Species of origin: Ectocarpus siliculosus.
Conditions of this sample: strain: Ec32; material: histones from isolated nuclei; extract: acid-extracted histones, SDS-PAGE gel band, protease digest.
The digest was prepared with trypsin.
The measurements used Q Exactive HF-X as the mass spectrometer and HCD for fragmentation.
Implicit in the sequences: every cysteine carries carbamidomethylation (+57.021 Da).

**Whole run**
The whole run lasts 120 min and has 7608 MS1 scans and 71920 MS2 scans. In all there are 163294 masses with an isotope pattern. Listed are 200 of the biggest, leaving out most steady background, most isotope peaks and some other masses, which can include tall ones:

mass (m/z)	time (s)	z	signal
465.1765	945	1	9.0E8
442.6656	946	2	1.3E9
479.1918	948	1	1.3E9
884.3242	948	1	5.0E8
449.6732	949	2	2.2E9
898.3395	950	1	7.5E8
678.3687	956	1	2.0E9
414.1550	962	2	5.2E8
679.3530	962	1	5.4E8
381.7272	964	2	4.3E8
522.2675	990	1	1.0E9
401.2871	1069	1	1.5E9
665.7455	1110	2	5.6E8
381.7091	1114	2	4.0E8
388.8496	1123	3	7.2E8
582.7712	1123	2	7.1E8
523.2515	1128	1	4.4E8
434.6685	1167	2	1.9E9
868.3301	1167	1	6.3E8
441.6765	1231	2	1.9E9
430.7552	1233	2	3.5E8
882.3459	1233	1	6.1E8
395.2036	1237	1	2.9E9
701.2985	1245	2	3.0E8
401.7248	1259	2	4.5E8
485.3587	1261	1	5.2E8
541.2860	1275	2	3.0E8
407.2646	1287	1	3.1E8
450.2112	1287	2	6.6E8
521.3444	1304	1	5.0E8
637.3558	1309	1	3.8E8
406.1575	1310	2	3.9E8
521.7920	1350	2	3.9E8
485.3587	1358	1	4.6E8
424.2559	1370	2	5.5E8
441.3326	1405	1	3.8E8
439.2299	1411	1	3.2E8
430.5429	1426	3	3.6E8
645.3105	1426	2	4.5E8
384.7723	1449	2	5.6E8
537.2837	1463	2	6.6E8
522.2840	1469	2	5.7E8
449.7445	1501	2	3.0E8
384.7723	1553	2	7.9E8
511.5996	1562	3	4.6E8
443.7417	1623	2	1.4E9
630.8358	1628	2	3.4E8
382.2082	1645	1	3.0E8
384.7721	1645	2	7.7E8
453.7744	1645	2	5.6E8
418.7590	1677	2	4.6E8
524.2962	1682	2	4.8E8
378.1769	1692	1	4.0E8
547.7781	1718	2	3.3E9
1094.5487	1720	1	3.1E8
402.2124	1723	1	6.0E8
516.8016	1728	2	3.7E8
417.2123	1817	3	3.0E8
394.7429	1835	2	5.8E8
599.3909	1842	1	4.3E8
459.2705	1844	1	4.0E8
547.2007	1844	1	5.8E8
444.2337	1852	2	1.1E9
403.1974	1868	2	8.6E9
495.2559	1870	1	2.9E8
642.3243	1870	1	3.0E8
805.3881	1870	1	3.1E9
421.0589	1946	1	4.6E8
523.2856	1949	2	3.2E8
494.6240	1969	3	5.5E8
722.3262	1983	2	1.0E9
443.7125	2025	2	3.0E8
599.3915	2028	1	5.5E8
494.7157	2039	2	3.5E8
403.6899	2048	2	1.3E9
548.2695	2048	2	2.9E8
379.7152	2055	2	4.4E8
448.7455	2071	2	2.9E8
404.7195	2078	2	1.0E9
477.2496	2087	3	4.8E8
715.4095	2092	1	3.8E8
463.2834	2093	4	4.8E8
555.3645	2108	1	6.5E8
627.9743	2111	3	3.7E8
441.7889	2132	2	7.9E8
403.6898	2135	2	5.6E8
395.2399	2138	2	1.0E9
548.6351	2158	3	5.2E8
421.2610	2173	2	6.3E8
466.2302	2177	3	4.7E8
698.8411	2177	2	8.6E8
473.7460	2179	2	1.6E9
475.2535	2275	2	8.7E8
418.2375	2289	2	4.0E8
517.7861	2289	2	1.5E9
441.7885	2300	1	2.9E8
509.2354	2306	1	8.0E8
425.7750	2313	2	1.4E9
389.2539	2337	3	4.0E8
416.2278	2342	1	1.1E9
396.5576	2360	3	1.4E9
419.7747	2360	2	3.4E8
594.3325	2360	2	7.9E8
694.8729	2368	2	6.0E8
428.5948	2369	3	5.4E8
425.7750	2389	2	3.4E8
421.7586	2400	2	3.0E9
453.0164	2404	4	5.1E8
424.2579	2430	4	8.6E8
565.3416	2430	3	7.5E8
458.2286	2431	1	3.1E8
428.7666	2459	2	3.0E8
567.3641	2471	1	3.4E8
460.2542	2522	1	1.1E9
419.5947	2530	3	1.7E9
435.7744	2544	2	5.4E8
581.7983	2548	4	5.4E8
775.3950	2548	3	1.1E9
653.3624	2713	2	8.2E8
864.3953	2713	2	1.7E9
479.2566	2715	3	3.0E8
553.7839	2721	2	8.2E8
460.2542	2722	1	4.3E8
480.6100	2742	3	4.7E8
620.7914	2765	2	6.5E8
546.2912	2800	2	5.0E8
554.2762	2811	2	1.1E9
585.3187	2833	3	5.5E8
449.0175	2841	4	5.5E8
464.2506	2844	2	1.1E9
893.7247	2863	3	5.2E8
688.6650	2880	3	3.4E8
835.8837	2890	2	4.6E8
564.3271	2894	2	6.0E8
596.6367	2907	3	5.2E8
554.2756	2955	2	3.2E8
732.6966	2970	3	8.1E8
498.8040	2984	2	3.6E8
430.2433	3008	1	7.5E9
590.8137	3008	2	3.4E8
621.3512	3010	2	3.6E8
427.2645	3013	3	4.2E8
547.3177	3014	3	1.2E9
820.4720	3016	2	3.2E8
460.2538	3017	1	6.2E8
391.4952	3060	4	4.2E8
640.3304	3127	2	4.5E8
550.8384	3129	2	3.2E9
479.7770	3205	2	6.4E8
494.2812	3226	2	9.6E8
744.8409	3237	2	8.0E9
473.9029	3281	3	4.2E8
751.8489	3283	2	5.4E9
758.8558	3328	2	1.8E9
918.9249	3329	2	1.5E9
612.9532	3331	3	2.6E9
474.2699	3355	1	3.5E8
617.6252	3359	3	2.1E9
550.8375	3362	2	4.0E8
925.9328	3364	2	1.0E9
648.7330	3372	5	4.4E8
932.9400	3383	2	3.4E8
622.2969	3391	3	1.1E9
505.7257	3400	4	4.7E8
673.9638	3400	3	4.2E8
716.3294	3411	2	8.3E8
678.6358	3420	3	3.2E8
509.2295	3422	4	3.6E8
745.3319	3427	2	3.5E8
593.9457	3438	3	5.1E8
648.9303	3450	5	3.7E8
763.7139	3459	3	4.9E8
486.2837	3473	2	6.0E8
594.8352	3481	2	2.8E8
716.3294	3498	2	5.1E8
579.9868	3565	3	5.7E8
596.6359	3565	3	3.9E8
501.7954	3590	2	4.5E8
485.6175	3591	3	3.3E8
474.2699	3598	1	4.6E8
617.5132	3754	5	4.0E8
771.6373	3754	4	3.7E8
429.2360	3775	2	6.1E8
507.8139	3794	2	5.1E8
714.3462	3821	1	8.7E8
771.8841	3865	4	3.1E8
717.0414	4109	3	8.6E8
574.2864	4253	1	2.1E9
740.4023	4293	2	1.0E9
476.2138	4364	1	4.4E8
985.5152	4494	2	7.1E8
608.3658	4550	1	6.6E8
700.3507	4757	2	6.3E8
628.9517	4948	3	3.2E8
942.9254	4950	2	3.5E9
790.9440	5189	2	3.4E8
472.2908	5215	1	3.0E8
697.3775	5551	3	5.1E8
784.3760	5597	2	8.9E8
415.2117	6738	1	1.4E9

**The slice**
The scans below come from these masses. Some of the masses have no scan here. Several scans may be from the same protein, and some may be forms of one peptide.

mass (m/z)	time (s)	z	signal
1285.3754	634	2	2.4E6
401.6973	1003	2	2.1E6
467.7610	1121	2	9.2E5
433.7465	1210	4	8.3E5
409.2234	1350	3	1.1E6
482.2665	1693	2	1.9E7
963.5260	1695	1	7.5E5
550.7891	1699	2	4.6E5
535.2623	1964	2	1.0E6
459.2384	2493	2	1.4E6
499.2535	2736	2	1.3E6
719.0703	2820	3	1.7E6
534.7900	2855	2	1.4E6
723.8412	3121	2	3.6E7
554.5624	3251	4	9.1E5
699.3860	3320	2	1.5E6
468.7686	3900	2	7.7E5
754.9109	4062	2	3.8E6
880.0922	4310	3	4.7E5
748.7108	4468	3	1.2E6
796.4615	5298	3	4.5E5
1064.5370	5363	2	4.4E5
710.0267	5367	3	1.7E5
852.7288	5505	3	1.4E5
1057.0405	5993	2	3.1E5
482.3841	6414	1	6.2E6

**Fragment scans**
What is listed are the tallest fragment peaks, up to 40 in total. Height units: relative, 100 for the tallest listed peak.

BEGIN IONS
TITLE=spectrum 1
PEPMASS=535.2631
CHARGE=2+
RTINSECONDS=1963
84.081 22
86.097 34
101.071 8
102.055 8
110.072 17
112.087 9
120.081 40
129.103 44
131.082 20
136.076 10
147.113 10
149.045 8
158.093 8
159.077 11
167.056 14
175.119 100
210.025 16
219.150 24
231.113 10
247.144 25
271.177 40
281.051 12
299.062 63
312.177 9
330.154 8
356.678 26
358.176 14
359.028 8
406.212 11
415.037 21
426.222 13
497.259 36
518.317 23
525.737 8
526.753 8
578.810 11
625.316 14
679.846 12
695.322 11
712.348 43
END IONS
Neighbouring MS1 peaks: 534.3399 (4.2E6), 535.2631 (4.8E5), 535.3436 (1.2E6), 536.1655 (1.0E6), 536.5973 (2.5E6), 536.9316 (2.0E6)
Possible sequences:
  (pyro)-QFVSQANHR (99%)
From: Uncharacterized protein (Esi_0133_0038, D7FJD9)
Assignments:
ion	m/z
y1+	175.119
y6+	712.348
immonium F	120.081
y4+	497.259
y6++	356.678
internal-FV	247.144
internal-FV-CO	219.150
immonium H	110.072
y5+	625.316
b3+	358.176
y3+	426.222
y7++	406.212
y6-NH3+	695.322
a2+	231.113
immonium R-NH3	112.087
y2+	312.177
y1-NH3+	158.093
immonium Q	101.071
precursor-NH3++	526.753

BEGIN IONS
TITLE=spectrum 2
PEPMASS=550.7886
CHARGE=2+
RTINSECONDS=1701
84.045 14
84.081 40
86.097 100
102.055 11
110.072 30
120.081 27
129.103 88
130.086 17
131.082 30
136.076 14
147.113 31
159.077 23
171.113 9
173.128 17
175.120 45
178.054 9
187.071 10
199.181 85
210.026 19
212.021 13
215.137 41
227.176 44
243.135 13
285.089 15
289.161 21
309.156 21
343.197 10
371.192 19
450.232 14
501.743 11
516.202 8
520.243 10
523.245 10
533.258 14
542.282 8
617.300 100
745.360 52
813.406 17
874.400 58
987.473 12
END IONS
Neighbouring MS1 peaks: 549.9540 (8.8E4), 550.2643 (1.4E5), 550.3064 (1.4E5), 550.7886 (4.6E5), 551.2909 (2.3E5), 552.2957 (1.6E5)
Possible sequences:
  ILEGAPSGNSR (99%)
From: CCR4-NOT transcription complex subunit 1 (Esi_0401_0024, D8LMN2)
Assignments:
ion	m/z
immonium L/I	86.097
y6+	617.300
a2+	199.181
y9+	874.400
y8+	745.360
y1+	175.120
b2+	227.176
internal-LE-CO	215.137
internal-EG-CO	159.077
y6++	309.156
internal-LEGA	371.192
immonium E-H2O	84.045
internal-LE	243.135
y10+	987.473
immonium E	102.055
internal-EG	187.071
y5+	520.243
precursor-NH3++	542.282

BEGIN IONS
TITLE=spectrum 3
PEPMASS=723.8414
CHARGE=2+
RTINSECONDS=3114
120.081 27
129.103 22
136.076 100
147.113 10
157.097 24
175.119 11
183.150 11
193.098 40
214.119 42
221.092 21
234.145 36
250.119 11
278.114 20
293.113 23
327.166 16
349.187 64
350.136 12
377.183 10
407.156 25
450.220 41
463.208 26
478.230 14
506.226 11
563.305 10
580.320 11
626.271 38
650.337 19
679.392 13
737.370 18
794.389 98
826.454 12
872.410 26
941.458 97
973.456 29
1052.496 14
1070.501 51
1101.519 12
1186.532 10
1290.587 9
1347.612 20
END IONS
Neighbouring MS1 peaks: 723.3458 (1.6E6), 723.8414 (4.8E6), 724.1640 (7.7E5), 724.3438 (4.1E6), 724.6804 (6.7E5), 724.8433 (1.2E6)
Possible sequences:
  VGGYEFGSSITDSK (99%)
From: Uncharacterized protein (Esi_0000_0488, D8LBJ4)
Assignments:
ion	m/z
immonium Y	136.076
y8+	794.389
y9+	941.458
a4+	349.187
y10+	1070.501
b3+	214.119
y4+	450.220
internal-GY-CO	193.098
y2+	234.145
immonium F	120.081
internal-GGYE	407.156
b2+	157.097
internal-YE	293.113
a2+	129.103
internal-GY	221.092
y13+	1347.612
internal-GGY	278.114
y6+	650.337
y7+	737.370
a5+	478.230
y10-H2O+	1052.496
internal-GYE	350.136
b5+	506.226
b4+	377.183
y5+	563.305
y1+	147.113
y12+	1290.587

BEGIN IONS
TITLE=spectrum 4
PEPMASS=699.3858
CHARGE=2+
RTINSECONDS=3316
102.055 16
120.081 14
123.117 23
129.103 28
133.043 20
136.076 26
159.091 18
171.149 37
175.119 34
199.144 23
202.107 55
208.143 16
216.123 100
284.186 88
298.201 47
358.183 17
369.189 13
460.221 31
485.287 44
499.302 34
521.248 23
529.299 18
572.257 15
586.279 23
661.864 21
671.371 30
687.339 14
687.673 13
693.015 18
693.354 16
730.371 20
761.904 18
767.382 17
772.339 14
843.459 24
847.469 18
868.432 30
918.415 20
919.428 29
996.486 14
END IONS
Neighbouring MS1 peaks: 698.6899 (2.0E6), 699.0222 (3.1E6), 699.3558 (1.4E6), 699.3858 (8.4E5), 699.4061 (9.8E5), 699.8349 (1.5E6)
Possible sequences:
  VVENILSNPADVK (90%)
From: Similar to peptide-N(4)-(N-acetyl-beta-glucosaminyl)asparagine amidase (Esi_0151_0004, D8LFP8)
Assignments:
ion	m/z
a2+	171.149
y1-H2O+	129.103
y8+	843.459
b2+	199.144
y7+	730.371
y5+	529.299
immonium E	102.055

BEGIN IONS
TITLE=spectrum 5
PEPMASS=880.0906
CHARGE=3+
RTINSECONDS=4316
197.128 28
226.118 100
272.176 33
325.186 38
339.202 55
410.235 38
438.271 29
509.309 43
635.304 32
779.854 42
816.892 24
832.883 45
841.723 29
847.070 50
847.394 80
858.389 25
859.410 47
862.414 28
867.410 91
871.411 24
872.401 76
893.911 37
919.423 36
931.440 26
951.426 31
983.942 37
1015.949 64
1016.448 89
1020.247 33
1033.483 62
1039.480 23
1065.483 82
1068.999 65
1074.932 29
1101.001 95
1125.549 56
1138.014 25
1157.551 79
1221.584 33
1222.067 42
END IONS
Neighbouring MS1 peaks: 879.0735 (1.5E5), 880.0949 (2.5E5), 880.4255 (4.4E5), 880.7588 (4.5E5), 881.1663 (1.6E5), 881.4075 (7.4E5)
Possible sequences:
  VPQLAVEDLDFQDESGRGGM(ox)GFVR (90%)
From: Protein kinase domain-containing protein (Esi_0133_0031, D7FJD6)
Assignments:
ion	m/z
y20++	1101.001
y18++ isotope	1016.448
y19++	1065.483
y21++	1157.551
y20-CH4SO++	1068.999
y18++	1015.949
y19-CH4SO++	1033.483
y21-CH4SO++	1125.549
internal-PQL	339.202
y23+++	847.070
b5+	509.309
y14++	779.854
b3+	325.186
y18-CH4SO++	983.942
y16++	893.911
y17-CH4SO++	919.423
y17++	951.426
b4+	438.271
b2+	197.128

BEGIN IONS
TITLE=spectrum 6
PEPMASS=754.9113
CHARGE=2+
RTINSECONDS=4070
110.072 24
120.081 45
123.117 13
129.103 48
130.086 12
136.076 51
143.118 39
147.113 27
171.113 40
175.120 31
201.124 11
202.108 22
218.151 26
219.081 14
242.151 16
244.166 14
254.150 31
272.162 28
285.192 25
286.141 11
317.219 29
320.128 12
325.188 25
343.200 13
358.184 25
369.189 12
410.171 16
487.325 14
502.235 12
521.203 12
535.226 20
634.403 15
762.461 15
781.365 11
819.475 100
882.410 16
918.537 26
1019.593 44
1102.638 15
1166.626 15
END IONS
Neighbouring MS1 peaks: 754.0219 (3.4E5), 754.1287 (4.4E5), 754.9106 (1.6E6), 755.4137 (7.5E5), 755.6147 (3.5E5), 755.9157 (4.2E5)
Possible sequences:
  GITAM(ox)TVGGAFGIVAK (99%)
From: Uncharacterized protein (Esi_0000_0488, D8LBJ4)
Assignments:
ion	m/z
y9+	819.475
y1-H2O+	129.103
immonium F	120.081
y11+	1019.593
b2+	171.113
a2+	143.118
b3-H2O+	254.150
y3+	317.219
b3+	272.162
y1+	147.113
y2+	218.151
y10+	918.537
b4-H2O+	325.188
y12+	1166.626
y5+	487.325
internal-AM(ox)	219.081
a3+	244.166
b4+	343.200
internal-TAM(ox)	320.128
y1-NH3+	130.086
y2-NH3+	201.124

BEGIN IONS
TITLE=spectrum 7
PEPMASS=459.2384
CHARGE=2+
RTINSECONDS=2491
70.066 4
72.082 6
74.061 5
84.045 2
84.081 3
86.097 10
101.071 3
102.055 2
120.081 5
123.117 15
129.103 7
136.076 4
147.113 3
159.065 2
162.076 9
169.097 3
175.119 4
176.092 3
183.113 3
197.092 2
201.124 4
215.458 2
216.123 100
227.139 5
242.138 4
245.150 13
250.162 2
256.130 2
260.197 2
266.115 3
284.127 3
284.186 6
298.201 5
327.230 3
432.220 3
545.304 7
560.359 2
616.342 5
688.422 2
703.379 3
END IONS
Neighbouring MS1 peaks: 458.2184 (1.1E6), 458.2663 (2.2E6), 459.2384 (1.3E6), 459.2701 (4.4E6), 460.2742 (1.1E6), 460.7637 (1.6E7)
Possible sequences:
  (ac)-ATSALQER (90%)
From: Similar to peptide-N(4)-(N-acetyl-beta-glucosaminyl)asparagine amidase (Esi_0151_0004, D8LFP8)
Assignments:
ion	m/z
immonium L/I	86.097
y4+	545.304
y5+	616.342
immonium T	74.061
y1+	175.119
y3+	432.220
y6+	703.379
b3-H2O+	284.127
immonium Q	101.071
b2-H2O+	197.092
immonium E	102.055
immonium E-H2O	84.045

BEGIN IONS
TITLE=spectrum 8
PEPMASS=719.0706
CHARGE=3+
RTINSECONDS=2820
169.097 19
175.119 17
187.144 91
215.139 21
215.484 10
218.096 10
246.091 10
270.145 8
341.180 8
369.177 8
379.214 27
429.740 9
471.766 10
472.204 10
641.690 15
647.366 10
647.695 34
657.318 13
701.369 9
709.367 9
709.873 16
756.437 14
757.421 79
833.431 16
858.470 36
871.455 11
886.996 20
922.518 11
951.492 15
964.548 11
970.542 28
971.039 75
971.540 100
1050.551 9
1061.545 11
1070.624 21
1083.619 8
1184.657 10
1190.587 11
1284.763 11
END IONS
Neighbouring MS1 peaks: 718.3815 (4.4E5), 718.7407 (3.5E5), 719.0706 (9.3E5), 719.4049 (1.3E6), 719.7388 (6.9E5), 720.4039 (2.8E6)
Possible sequences: unknown

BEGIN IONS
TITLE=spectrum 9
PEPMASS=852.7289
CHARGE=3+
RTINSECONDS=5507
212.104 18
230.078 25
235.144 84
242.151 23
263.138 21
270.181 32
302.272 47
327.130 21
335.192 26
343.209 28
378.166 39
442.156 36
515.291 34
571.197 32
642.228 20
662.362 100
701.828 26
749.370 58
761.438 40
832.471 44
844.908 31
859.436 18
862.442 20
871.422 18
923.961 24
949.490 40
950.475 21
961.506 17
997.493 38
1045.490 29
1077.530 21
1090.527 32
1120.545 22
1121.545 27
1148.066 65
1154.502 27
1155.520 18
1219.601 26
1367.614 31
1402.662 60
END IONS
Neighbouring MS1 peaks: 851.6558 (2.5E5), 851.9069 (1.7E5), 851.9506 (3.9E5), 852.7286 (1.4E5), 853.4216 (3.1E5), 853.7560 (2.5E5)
Possible sequences:
  QLLDFADM(ox)GFPNDDEAVFATPAR (90%)
From: Phosphoribosyltransferase domain-containing protein (Esi_0051_0117, D7G3K6)
Assignments:
ion	m/z
y6+	662.362
y13+	1402.662
y8+	832.471
y7+	761.438
internal-PNDD	442.156
y5+	515.291
b10-CH4SO+	1090.527
internal-PNDDE	571.197
y3+	343.209
b10+	1154.502
y13++	701.828
b2+	242.151
internal-PND	327.130
y9+	961.506

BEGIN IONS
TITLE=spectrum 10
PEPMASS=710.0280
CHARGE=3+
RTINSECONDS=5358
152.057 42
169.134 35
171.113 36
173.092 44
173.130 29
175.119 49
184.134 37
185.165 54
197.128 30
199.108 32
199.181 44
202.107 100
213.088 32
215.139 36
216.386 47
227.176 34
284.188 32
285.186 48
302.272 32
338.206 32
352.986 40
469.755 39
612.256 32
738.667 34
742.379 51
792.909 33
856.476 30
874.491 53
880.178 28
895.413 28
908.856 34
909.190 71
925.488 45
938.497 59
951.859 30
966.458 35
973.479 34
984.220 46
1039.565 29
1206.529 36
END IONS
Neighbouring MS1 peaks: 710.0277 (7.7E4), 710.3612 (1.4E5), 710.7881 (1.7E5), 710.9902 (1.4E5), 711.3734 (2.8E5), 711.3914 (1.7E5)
Possible sequences:
  TAAEFGGINDITPVLTSFM(ox)K (60%)
From: Uncharacterized protein (Esi_0133_0038, D7FJD9), if the peptide is right
Assignments:
ion	m/z
y8+	938.497
y6+	742.379
b2+	173.092
y8++	469.755
y9+	1039.565

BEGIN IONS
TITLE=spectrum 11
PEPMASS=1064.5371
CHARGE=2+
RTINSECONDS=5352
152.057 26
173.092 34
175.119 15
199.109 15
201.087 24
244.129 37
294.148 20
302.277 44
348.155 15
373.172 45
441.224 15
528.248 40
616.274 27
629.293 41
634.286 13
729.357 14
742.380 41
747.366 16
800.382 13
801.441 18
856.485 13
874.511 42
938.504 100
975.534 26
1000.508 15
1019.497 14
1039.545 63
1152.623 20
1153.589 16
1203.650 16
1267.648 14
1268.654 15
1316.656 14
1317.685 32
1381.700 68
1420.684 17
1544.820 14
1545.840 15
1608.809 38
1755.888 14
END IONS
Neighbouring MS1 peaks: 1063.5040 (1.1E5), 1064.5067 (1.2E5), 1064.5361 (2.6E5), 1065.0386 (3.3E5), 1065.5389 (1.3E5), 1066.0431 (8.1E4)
Possible sequences:
  TAAEFGGINDITPVLTSFM(ox)K (99%)
From: Uncharacterized protein (Esi_0133_0038, D7FJD9)
Assignments:
ion	m/z
y8+	938.504
y12+	1381.700
y9+	1039.545
b4+	373.172
y6+	742.380
y5+	629.293
y4+	528.248
y15+	1608.809
b3+	244.129
b2+	173.092
b7-H2O+	616.274
internal-AE	201.087
y10+	1152.623
y2+	294.148
b8+	747.366
y3+	441.224
y11+ isotope	1268.654
internal-AEF	348.155
internal-TP	199.109
y16+	1755.888
b8-H2O+	729.357
y11+	1267.648
b7+	634.286

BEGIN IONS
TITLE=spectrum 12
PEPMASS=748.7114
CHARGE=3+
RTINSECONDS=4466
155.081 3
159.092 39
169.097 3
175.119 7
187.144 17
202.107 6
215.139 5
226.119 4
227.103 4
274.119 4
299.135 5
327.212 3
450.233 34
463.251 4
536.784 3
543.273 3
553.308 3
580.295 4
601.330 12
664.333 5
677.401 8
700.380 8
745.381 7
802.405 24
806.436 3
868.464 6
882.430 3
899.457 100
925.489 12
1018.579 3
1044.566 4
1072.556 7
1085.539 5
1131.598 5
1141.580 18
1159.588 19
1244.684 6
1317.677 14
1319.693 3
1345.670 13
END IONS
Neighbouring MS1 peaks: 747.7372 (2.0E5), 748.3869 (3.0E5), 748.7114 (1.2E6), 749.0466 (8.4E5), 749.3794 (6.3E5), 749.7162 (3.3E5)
Possible sequences:
  GLRPEFPAGFSWPGGSPVTER (99%)
From: Protein kinase domain-containing protein (Esi_0133_0031, D7FJD6)
Assignments:
ion	m/z
y9+	899.457
immonium W	159.092
y9++	450.233
y8+	802.405
b11+	1159.588
b11-H2O+	1141.580
a12+	1317.677
b12+	1345.670
y5+	601.330
b9+	925.489
b6+	700.380
y7+	745.381
y1+	175.119
b10+	1072.556
b8+	868.464
y10+	1085.539
internal-PGGS	299.135
a11+	1131.598
b12-H2O++	664.333
internal-PE	227.103
a10+	1044.566
b9++	463.251
internal-PAG	226.119
b11++	580.295
internal-SW	274.119
internal-PG	155.081
b10++	536.784
y10++	543.273
b3+	327.212
b5+	553.308
y9-NH3+	882.430
internal-PA	169.097

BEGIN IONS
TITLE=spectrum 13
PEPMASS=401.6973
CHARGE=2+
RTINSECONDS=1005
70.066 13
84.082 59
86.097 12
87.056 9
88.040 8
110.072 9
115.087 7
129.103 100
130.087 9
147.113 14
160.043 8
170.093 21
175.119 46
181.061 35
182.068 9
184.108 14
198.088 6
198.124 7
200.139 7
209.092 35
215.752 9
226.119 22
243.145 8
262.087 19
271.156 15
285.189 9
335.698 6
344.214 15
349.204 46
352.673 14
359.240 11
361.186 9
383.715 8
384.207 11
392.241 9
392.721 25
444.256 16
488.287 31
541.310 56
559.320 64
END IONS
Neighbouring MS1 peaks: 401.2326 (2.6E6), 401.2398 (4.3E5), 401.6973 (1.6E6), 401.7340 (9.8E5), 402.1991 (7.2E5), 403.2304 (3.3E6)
Possible sequences:
  NM(ox)PPATR (45%)
From: Uncharacterized protein (Esi_0000_0488, D8LBJ4), if the peptide is right
Assignments:
ion	m/z
y5+	541.310
y1+	175.119
b2+	262.087
y4+	444.256
y5++	271.156
immonium P	70.066
a1+	87.056
b2-CH4SO+	198.088

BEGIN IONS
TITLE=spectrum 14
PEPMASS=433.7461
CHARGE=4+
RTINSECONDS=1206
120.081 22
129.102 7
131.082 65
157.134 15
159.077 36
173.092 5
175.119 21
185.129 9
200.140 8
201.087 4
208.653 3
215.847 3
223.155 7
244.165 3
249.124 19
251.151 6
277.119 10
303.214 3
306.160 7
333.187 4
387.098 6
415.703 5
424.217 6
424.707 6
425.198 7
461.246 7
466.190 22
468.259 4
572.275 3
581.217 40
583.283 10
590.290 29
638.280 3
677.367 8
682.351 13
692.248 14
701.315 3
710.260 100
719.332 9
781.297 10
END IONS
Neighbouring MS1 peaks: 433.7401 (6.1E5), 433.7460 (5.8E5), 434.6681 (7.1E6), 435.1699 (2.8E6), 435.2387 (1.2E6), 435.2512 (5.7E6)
Possible sequences: unassigned

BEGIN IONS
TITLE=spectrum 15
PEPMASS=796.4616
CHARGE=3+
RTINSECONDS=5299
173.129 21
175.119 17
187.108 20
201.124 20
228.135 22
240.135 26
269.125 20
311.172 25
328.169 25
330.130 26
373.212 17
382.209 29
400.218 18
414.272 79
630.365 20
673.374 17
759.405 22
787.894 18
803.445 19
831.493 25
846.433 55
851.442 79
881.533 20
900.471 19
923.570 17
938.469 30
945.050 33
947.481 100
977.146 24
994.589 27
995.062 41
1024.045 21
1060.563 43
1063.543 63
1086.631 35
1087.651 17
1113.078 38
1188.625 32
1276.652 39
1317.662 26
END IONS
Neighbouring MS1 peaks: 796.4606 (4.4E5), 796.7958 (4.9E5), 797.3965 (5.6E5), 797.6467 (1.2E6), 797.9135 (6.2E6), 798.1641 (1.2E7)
Possible sequences:
  AGASLVQVYSLLVYKGPGAVPGIK (90%)
From: Dihydroorotate dehydrogenase (quinone), mitochondrial (Esi_0000_0145, D8LB11)
Assignments:
ion	m/z
y4+	414.272
y11+	1086.631
y18++	945.050
b5-H2O+	382.209
y19++	994.589
y16++	831.493
internal-GAV	228.135
b4-H2O+	269.125
b5+	400.218
y10+	923.570

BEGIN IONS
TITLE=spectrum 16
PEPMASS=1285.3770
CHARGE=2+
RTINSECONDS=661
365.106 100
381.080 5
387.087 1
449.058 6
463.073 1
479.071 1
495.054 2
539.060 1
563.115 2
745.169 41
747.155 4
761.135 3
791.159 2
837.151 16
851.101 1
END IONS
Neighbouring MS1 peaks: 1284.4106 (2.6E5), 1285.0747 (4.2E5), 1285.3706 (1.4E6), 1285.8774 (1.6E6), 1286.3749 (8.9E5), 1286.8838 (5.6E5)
Possible sequences: none found

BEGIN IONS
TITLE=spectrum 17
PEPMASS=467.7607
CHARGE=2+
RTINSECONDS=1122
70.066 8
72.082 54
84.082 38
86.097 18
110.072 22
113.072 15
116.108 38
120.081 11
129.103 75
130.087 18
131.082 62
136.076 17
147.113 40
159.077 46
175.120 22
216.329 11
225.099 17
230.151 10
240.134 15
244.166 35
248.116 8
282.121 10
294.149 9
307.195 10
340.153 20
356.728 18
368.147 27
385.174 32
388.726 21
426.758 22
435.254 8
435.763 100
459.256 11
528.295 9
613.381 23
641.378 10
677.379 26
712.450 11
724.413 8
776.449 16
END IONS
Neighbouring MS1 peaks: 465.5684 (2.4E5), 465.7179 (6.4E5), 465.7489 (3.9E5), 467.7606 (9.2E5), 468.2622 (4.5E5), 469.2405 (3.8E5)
Possible sequences:
  GTVNRLM(ox)K (85%)
From: Uncharacterized protein (Esi_0000_0488, D8LBJ4)
Assignments:
ion	m/z
precursor-CH4SO++	435.763
y1-H2O+	129.103
a2+	131.082
immonium V	72.082
b2+	159.077
y1+	147.113
immonium K-NH3	84.082
y5+	677.379
a6+	613.381
y6++	388.726
y6-CH4SO++	356.728
immonium L/I	86.097
y1-NH3+	130.087
y6+	776.449
b3-H2O+	240.134
y6-CH4SO+	712.450
b6+	641.378
a3+	230.151
b5+	528.295
y2+	294.149
b7-CH4SO+	724.413

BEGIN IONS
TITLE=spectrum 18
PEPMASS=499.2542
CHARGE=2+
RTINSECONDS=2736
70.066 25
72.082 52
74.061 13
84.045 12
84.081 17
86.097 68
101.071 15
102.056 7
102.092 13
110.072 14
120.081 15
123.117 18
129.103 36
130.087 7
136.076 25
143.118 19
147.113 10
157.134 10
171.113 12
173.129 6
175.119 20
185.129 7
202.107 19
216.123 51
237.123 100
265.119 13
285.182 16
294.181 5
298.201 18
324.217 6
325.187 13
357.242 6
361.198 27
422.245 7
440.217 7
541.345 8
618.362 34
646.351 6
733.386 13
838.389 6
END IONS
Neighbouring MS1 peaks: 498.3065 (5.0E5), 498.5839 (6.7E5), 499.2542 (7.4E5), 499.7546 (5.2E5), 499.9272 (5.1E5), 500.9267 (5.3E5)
Possible sequences:
  TYDPVQFK (99%)
From: Uncharacterized protein (Esi_0133_0038, D7FJD9)
Assignments:
ion	m/z
a2+	237.123
immonium V	72.082
y1-H2O+	129.103
y5+	618.362
immonium Y	136.076
immonium P	70.066
immonium K-NH3	84.081
immonium Q	101.071
immonium F	120.081
y6+	733.386
a1+	74.061
internal-PVQ	325.187
b2+	265.119
immonium Q-NH3	84.045
y1+	147.113
y1-NH3+	130.087
y3+	422.245
y7-NH3++	440.217
y2+	294.181

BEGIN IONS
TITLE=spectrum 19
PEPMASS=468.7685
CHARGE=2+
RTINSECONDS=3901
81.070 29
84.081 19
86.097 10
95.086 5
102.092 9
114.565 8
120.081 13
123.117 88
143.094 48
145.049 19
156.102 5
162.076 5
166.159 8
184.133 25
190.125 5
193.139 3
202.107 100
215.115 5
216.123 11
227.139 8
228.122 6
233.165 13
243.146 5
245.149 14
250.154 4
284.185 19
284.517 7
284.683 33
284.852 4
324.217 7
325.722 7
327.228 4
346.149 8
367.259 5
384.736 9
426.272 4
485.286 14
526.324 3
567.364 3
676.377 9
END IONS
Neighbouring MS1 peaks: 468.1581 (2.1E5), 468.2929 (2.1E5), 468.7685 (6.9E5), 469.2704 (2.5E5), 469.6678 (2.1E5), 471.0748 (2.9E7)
Possible sequences:
  FIGPSIFR (40%)
From: Uncharacterized protein (Esi_0289_0024, D7FV62), if the peptide is right
Assignments:
ion	m/z
immonium F	120.081
a2+	233.165
immonium L/I	86.097
y6+	676.377
b2-H2O+	243.146

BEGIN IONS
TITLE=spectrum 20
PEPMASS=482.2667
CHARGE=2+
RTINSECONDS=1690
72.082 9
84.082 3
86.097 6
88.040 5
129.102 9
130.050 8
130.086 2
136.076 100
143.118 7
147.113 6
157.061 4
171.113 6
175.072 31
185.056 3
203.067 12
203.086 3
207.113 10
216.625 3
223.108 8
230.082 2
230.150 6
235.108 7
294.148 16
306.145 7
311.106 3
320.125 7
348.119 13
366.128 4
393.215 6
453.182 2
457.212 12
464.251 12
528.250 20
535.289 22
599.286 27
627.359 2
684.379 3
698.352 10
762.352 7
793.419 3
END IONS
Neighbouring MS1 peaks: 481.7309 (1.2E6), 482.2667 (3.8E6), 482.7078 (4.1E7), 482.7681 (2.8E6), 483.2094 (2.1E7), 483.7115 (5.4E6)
Possible sequences:
  VALQQYNK (90%)
From: Photosystem II reaction center protein Y (psbY, D1J7C2)
Assignments:
ion	m/z
immonium Y	136.076
immonium V	72.082
y1-H2O+	129.102
a2+	143.118
immonium L/I	86.097
b2+	171.113
y1+	147.113
y6+	793.419
immonium K-NH3	84.082
y1-NH3+	130.086
Likely co-fragmented peptide: DSYAAYM(ox)K, 2+, precursor 482.71. Ions: b2+ 203.067, y2+ 294.148, b3+ 366.128, y3+ 457.212, y4+ 528.250, y5+ 599.286, y6+ 762.352

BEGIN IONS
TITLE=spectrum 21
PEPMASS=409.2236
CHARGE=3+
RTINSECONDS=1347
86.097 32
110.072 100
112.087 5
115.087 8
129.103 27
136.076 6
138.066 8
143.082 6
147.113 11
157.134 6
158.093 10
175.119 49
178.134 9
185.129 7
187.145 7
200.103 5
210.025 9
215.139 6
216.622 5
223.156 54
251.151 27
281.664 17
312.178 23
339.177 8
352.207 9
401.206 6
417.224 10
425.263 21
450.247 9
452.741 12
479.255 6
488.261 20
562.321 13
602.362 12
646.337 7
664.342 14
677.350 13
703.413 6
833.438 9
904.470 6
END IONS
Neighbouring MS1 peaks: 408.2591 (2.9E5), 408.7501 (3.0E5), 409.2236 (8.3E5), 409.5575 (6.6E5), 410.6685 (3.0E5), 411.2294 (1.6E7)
Possible sequences:
  HIAAGVDHLHR (99%)
From: Protein kinase domain-containing protein (Esi_0133_0031, D7FJD6)
Assignments:
ion	m/z
immonium H	110.072
a2+	223.156
y1+	175.119
immonium L/I	86.097
b2+	251.151
y2+	312.178
y3+	425.263
y9++	488.261
y4++	281.664
b7+	664.342
y4+	562.321
y5+	677.350
y8++	452.741
y1-NH3+	158.093
y7++	417.224
b5+	450.247
y7+	833.438
internal-AA-CO	115.087
y5++	339.177
internal-IA	185.129
b7-H2O+	646.337
y8+	904.470
b8++	401.206
internal-IA-CO	157.134
internal-AA	143.082
y9-H2O++	479.255
internal-AAG	200.103
immonium R-NH3	112.087
b5-H2O++	216.622

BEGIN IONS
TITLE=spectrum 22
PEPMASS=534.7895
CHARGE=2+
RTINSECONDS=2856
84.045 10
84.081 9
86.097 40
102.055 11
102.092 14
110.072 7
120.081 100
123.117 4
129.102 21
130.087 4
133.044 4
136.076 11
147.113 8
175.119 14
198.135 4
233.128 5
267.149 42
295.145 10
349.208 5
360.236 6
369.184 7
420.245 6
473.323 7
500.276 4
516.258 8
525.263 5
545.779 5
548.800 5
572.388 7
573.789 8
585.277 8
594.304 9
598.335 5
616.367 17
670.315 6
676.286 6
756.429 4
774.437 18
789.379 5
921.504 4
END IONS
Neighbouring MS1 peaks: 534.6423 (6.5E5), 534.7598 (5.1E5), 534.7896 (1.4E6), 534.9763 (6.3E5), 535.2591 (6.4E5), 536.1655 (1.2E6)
Possible sequences:
  FFGTPVATTK (99%)
From: PITH domain-containing protein (Esi_0044_0092, D8LNE4)
Assignments:
ion	m/z
immonium F	120.081
a2+	267.149
y1-H2O+	129.102
y8+	774.437
y6+	616.367
b2+	295.145
immonium K-NH3	84.081
y1+	147.113
y4+	420.245
y3+	349.208
y8-H2O+	756.429
y9+	921.504
y1-NH3+	130.087
Likely co-fragmented peptide: ERLQAFEGVVIGKR, 3+, precursor 534.64. Ions: y1+ 175.119, y3+ 360.236, y4+ 473.323, y5+ 572.388, b5+ 598.335

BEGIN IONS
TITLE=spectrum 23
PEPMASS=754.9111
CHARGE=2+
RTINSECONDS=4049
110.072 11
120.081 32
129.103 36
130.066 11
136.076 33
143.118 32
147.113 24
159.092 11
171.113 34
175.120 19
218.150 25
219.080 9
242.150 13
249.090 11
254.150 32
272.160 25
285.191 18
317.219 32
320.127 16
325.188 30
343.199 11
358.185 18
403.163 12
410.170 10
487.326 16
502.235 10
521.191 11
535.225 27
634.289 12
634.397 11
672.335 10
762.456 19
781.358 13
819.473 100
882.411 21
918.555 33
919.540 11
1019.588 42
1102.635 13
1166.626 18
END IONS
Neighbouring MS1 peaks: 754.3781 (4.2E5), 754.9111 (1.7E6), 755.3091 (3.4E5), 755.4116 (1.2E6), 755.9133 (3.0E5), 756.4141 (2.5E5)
Same precursor as scan 6 and at about the same time. Recurring here: scan 6's b4+, y1+, y2+, y3+, y5+, y9+, y11+ and y12+.
Possible sequences:
  GITAM(ox)TVGGAFGIVAK (99%)
From: Uncharacterized protein (Esi_0000_0488, D8LBJ4)
Assignments:
ion	m/z
y9+	819.473
y11+	1019.588
y1-H2O+	129.103
b2+	171.113
a2+	143.118
b3-H2O+	254.150
immonium F	120.081
y3+	317.219
b4-H2O+	325.188
y2+	218.150
b3+	272.160
y1+	147.113
y8+	762.456
y12+	1166.626
y5+	487.326
internal-TAM(ox)	320.127
y12-CH4SO+	1102.635
y6+	634.397
internal-M(ox)T	249.090
b4+	343.199
b7-H2O+	672.335
internal-AM(ox)	219.080

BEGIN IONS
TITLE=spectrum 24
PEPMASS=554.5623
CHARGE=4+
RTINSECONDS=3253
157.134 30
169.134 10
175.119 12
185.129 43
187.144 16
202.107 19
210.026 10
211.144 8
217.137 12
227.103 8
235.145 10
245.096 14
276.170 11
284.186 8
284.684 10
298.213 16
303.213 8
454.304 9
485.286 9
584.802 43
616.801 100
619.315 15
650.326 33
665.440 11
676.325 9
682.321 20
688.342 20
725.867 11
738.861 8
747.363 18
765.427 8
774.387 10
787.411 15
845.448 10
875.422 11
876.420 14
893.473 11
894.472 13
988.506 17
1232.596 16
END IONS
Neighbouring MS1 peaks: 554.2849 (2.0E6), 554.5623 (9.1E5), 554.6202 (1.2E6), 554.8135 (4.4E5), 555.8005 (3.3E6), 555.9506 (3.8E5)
Possible sequences:
  GKVPLIGVGGVGTGQEAYDKIR picked at isotope +1 (90%)
From: Dihydroorotate dehydrogenase (quinone), mitochondrial (Esi_0000_0145, D8LB11)
Assignments:
ion	m/z
y11++	619.315
y7+	894.472
y1+	175.119
b7+	665.440
y14++	725.867
y6+	765.427

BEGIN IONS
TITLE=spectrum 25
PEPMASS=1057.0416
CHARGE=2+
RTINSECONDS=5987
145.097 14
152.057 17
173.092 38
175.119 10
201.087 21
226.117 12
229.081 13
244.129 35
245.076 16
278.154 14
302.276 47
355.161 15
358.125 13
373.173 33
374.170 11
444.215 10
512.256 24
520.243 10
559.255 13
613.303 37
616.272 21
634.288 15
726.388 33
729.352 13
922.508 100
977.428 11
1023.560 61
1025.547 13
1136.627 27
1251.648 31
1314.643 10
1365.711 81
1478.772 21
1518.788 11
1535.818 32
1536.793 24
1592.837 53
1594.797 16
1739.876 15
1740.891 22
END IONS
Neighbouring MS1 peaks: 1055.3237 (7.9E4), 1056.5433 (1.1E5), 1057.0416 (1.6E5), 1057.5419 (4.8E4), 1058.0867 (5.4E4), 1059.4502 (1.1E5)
Possible sequences:
  TAAEFGGINDITPVLTSFMK picked at isotope +1 (99%)
From: Uncharacterized protein (Esi_0133_0038, D7FJD9)
Assignments:
ion	m/z
y8+	922.508
y12+	1365.711
y9+	1023.560
y15+	1592.837
b2+	173.092
y5+	613.303
b3+	244.129
b4+	373.173
y6+	726.388
y14+	1535.818
y4+	512.256
internal-AE	201.087
b7-H2O+	616.272
b4-H2O+	355.161
b7+	634.288
a2+	145.097
y2+	278.154
b8-H2O+	729.352
b6-H2O+	559.255
b3-H2O+	226.117
y14-NH3+	1518.788
b5+	520.243

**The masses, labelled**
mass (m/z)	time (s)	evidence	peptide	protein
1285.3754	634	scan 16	not assigned	-
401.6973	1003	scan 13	NM(ox)PPATR (only a guess)	Uncharacterized protein (D8LBJ4), if the peptide is right
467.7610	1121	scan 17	GTVNRLM(ox)K	Uncharacterized protein (D8LBJ4)
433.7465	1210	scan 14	not assigned	-
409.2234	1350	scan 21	HIAAGVDHLHR	Protein kinase domain-containing protein (D7FJD6)
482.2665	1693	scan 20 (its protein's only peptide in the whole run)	VALQQYNK	psbY (rests on one peptide)
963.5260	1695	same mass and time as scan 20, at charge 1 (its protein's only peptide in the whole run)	VALQQYNK	psbY (rests on one peptide)
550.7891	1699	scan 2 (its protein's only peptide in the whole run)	ILEGAPSGNSR	CCR4-NOT transcription complex subunit 1 (D8LMN2) (rests on one peptide)
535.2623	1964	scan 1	(pyro)-QFVSQANHR	Uncharacterized protein (D7FJD9)
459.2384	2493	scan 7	(ac)-ATSALQER	Similar to peptide-N(4)-(N-acetyl-beta-glucosaminyl)asparagine amidase (D8LFP8)
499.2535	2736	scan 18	TYDPVQFK	Uncharacterized protein (D7FJD9)
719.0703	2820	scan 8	not assigned	-
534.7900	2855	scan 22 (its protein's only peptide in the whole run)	FFGTPVATTK	PITH domain-containing protein (D8LNE4) (rests on one peptide)
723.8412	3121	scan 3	VGGYEFGSSITDSK	Uncharacterized protein (D8LBJ4)
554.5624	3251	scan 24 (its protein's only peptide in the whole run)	GKVPLIGVGGVGTGQEAYDKIR picked at isotope +1	Dihydroorotate dehydrogenase (quinone), mitochondrial (D8LB11) (rests on one peptide)
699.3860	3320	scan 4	VVENILSNPADVK	Similar to peptide-N(4)-(N-acetyl-beta-glucosaminyl)asparagine amidase (D8LFP8)
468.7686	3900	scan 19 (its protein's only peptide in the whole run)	FIGPSIFR (only a guess)	Uncharacterized protein (D7FV62), if the peptide is right (rests on one peptide)
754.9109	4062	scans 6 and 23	GITAM(ox)TVGGAFGIVAK	Uncharacterized protein (D8LBJ4)
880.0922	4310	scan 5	VPQLAVEDLDFQDESGRGGM(ox)GFVR	Protein kinase domain-containing protein (D7FJD6)
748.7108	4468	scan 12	GLRPEFPAGFSWPGGSPVTER	Protein kinase domain-containing protein (D7FJD6)
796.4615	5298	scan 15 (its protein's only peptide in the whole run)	AGASLVQVYSLLVYKGPGAVPGIK	Dihydroorotate dehydrogenase (quinone), mitochondrial (D8LB11) (rests on one peptide)
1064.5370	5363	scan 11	TAAEFGGINDITPVLTSFM(ox)K	Uncharacterized protein (D7FJD9)
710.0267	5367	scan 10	TAAEFGGINDITPVLTSFM(ox)K (uncertain)	Uncharacterized protein (D7FJD9), if the peptide is right
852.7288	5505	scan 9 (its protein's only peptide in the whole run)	QLLDFADM(ox)GFPNDDEAVFATPAR	Phosphoribosyltransferase domain-containing protein (D7G3K6) (rests on one peptide)
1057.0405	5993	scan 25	TAAEFGGINDITPVLTSFMK picked at isotope +1	Uncharacterized protein (D7FJD9)
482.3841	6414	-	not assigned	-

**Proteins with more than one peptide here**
- Scans 1, 11, 18 and 25: 3 peptides of Uncharacterized protein (Esi_0133_0038, D7FJD9). These scans cover residues 50-57, 89-97 and 117-136 of its 194 residues. Scan 10 may belong here too.
- Scans 3, 6, 17 and 23: 3 peptides of Uncharacterized protein (Esi_0000_0488, D8LBJ4). These scans cover residues 2-25 and 75-88 of its 88 residues. Scan 13 may belong here too.
- Scans 4 and 7: 2 peptides of Similar to peptide-N(4)-(N-acetyl-beta-glucosaminyl)asparagine amidase (Esi_0151_0004, D8LFP8). These scans cover residues 2-9 and 39-51 of its 236 residues.
- Scans 5, 12 and 21: 3 peptides of Protein kinase domain-containing protein (Esi_0133_0031, D7FJD6). These scans cover residues 638-661, 741-751 and 860-880 of its 936 residues.
- Scans 15 and 24: 2 peptides of Dihydroorotate dehydrogenase (quinone), mitochondrial (Esi_0000_0145, D8LB11). These scans cover residues 387-432 of its 464 residues.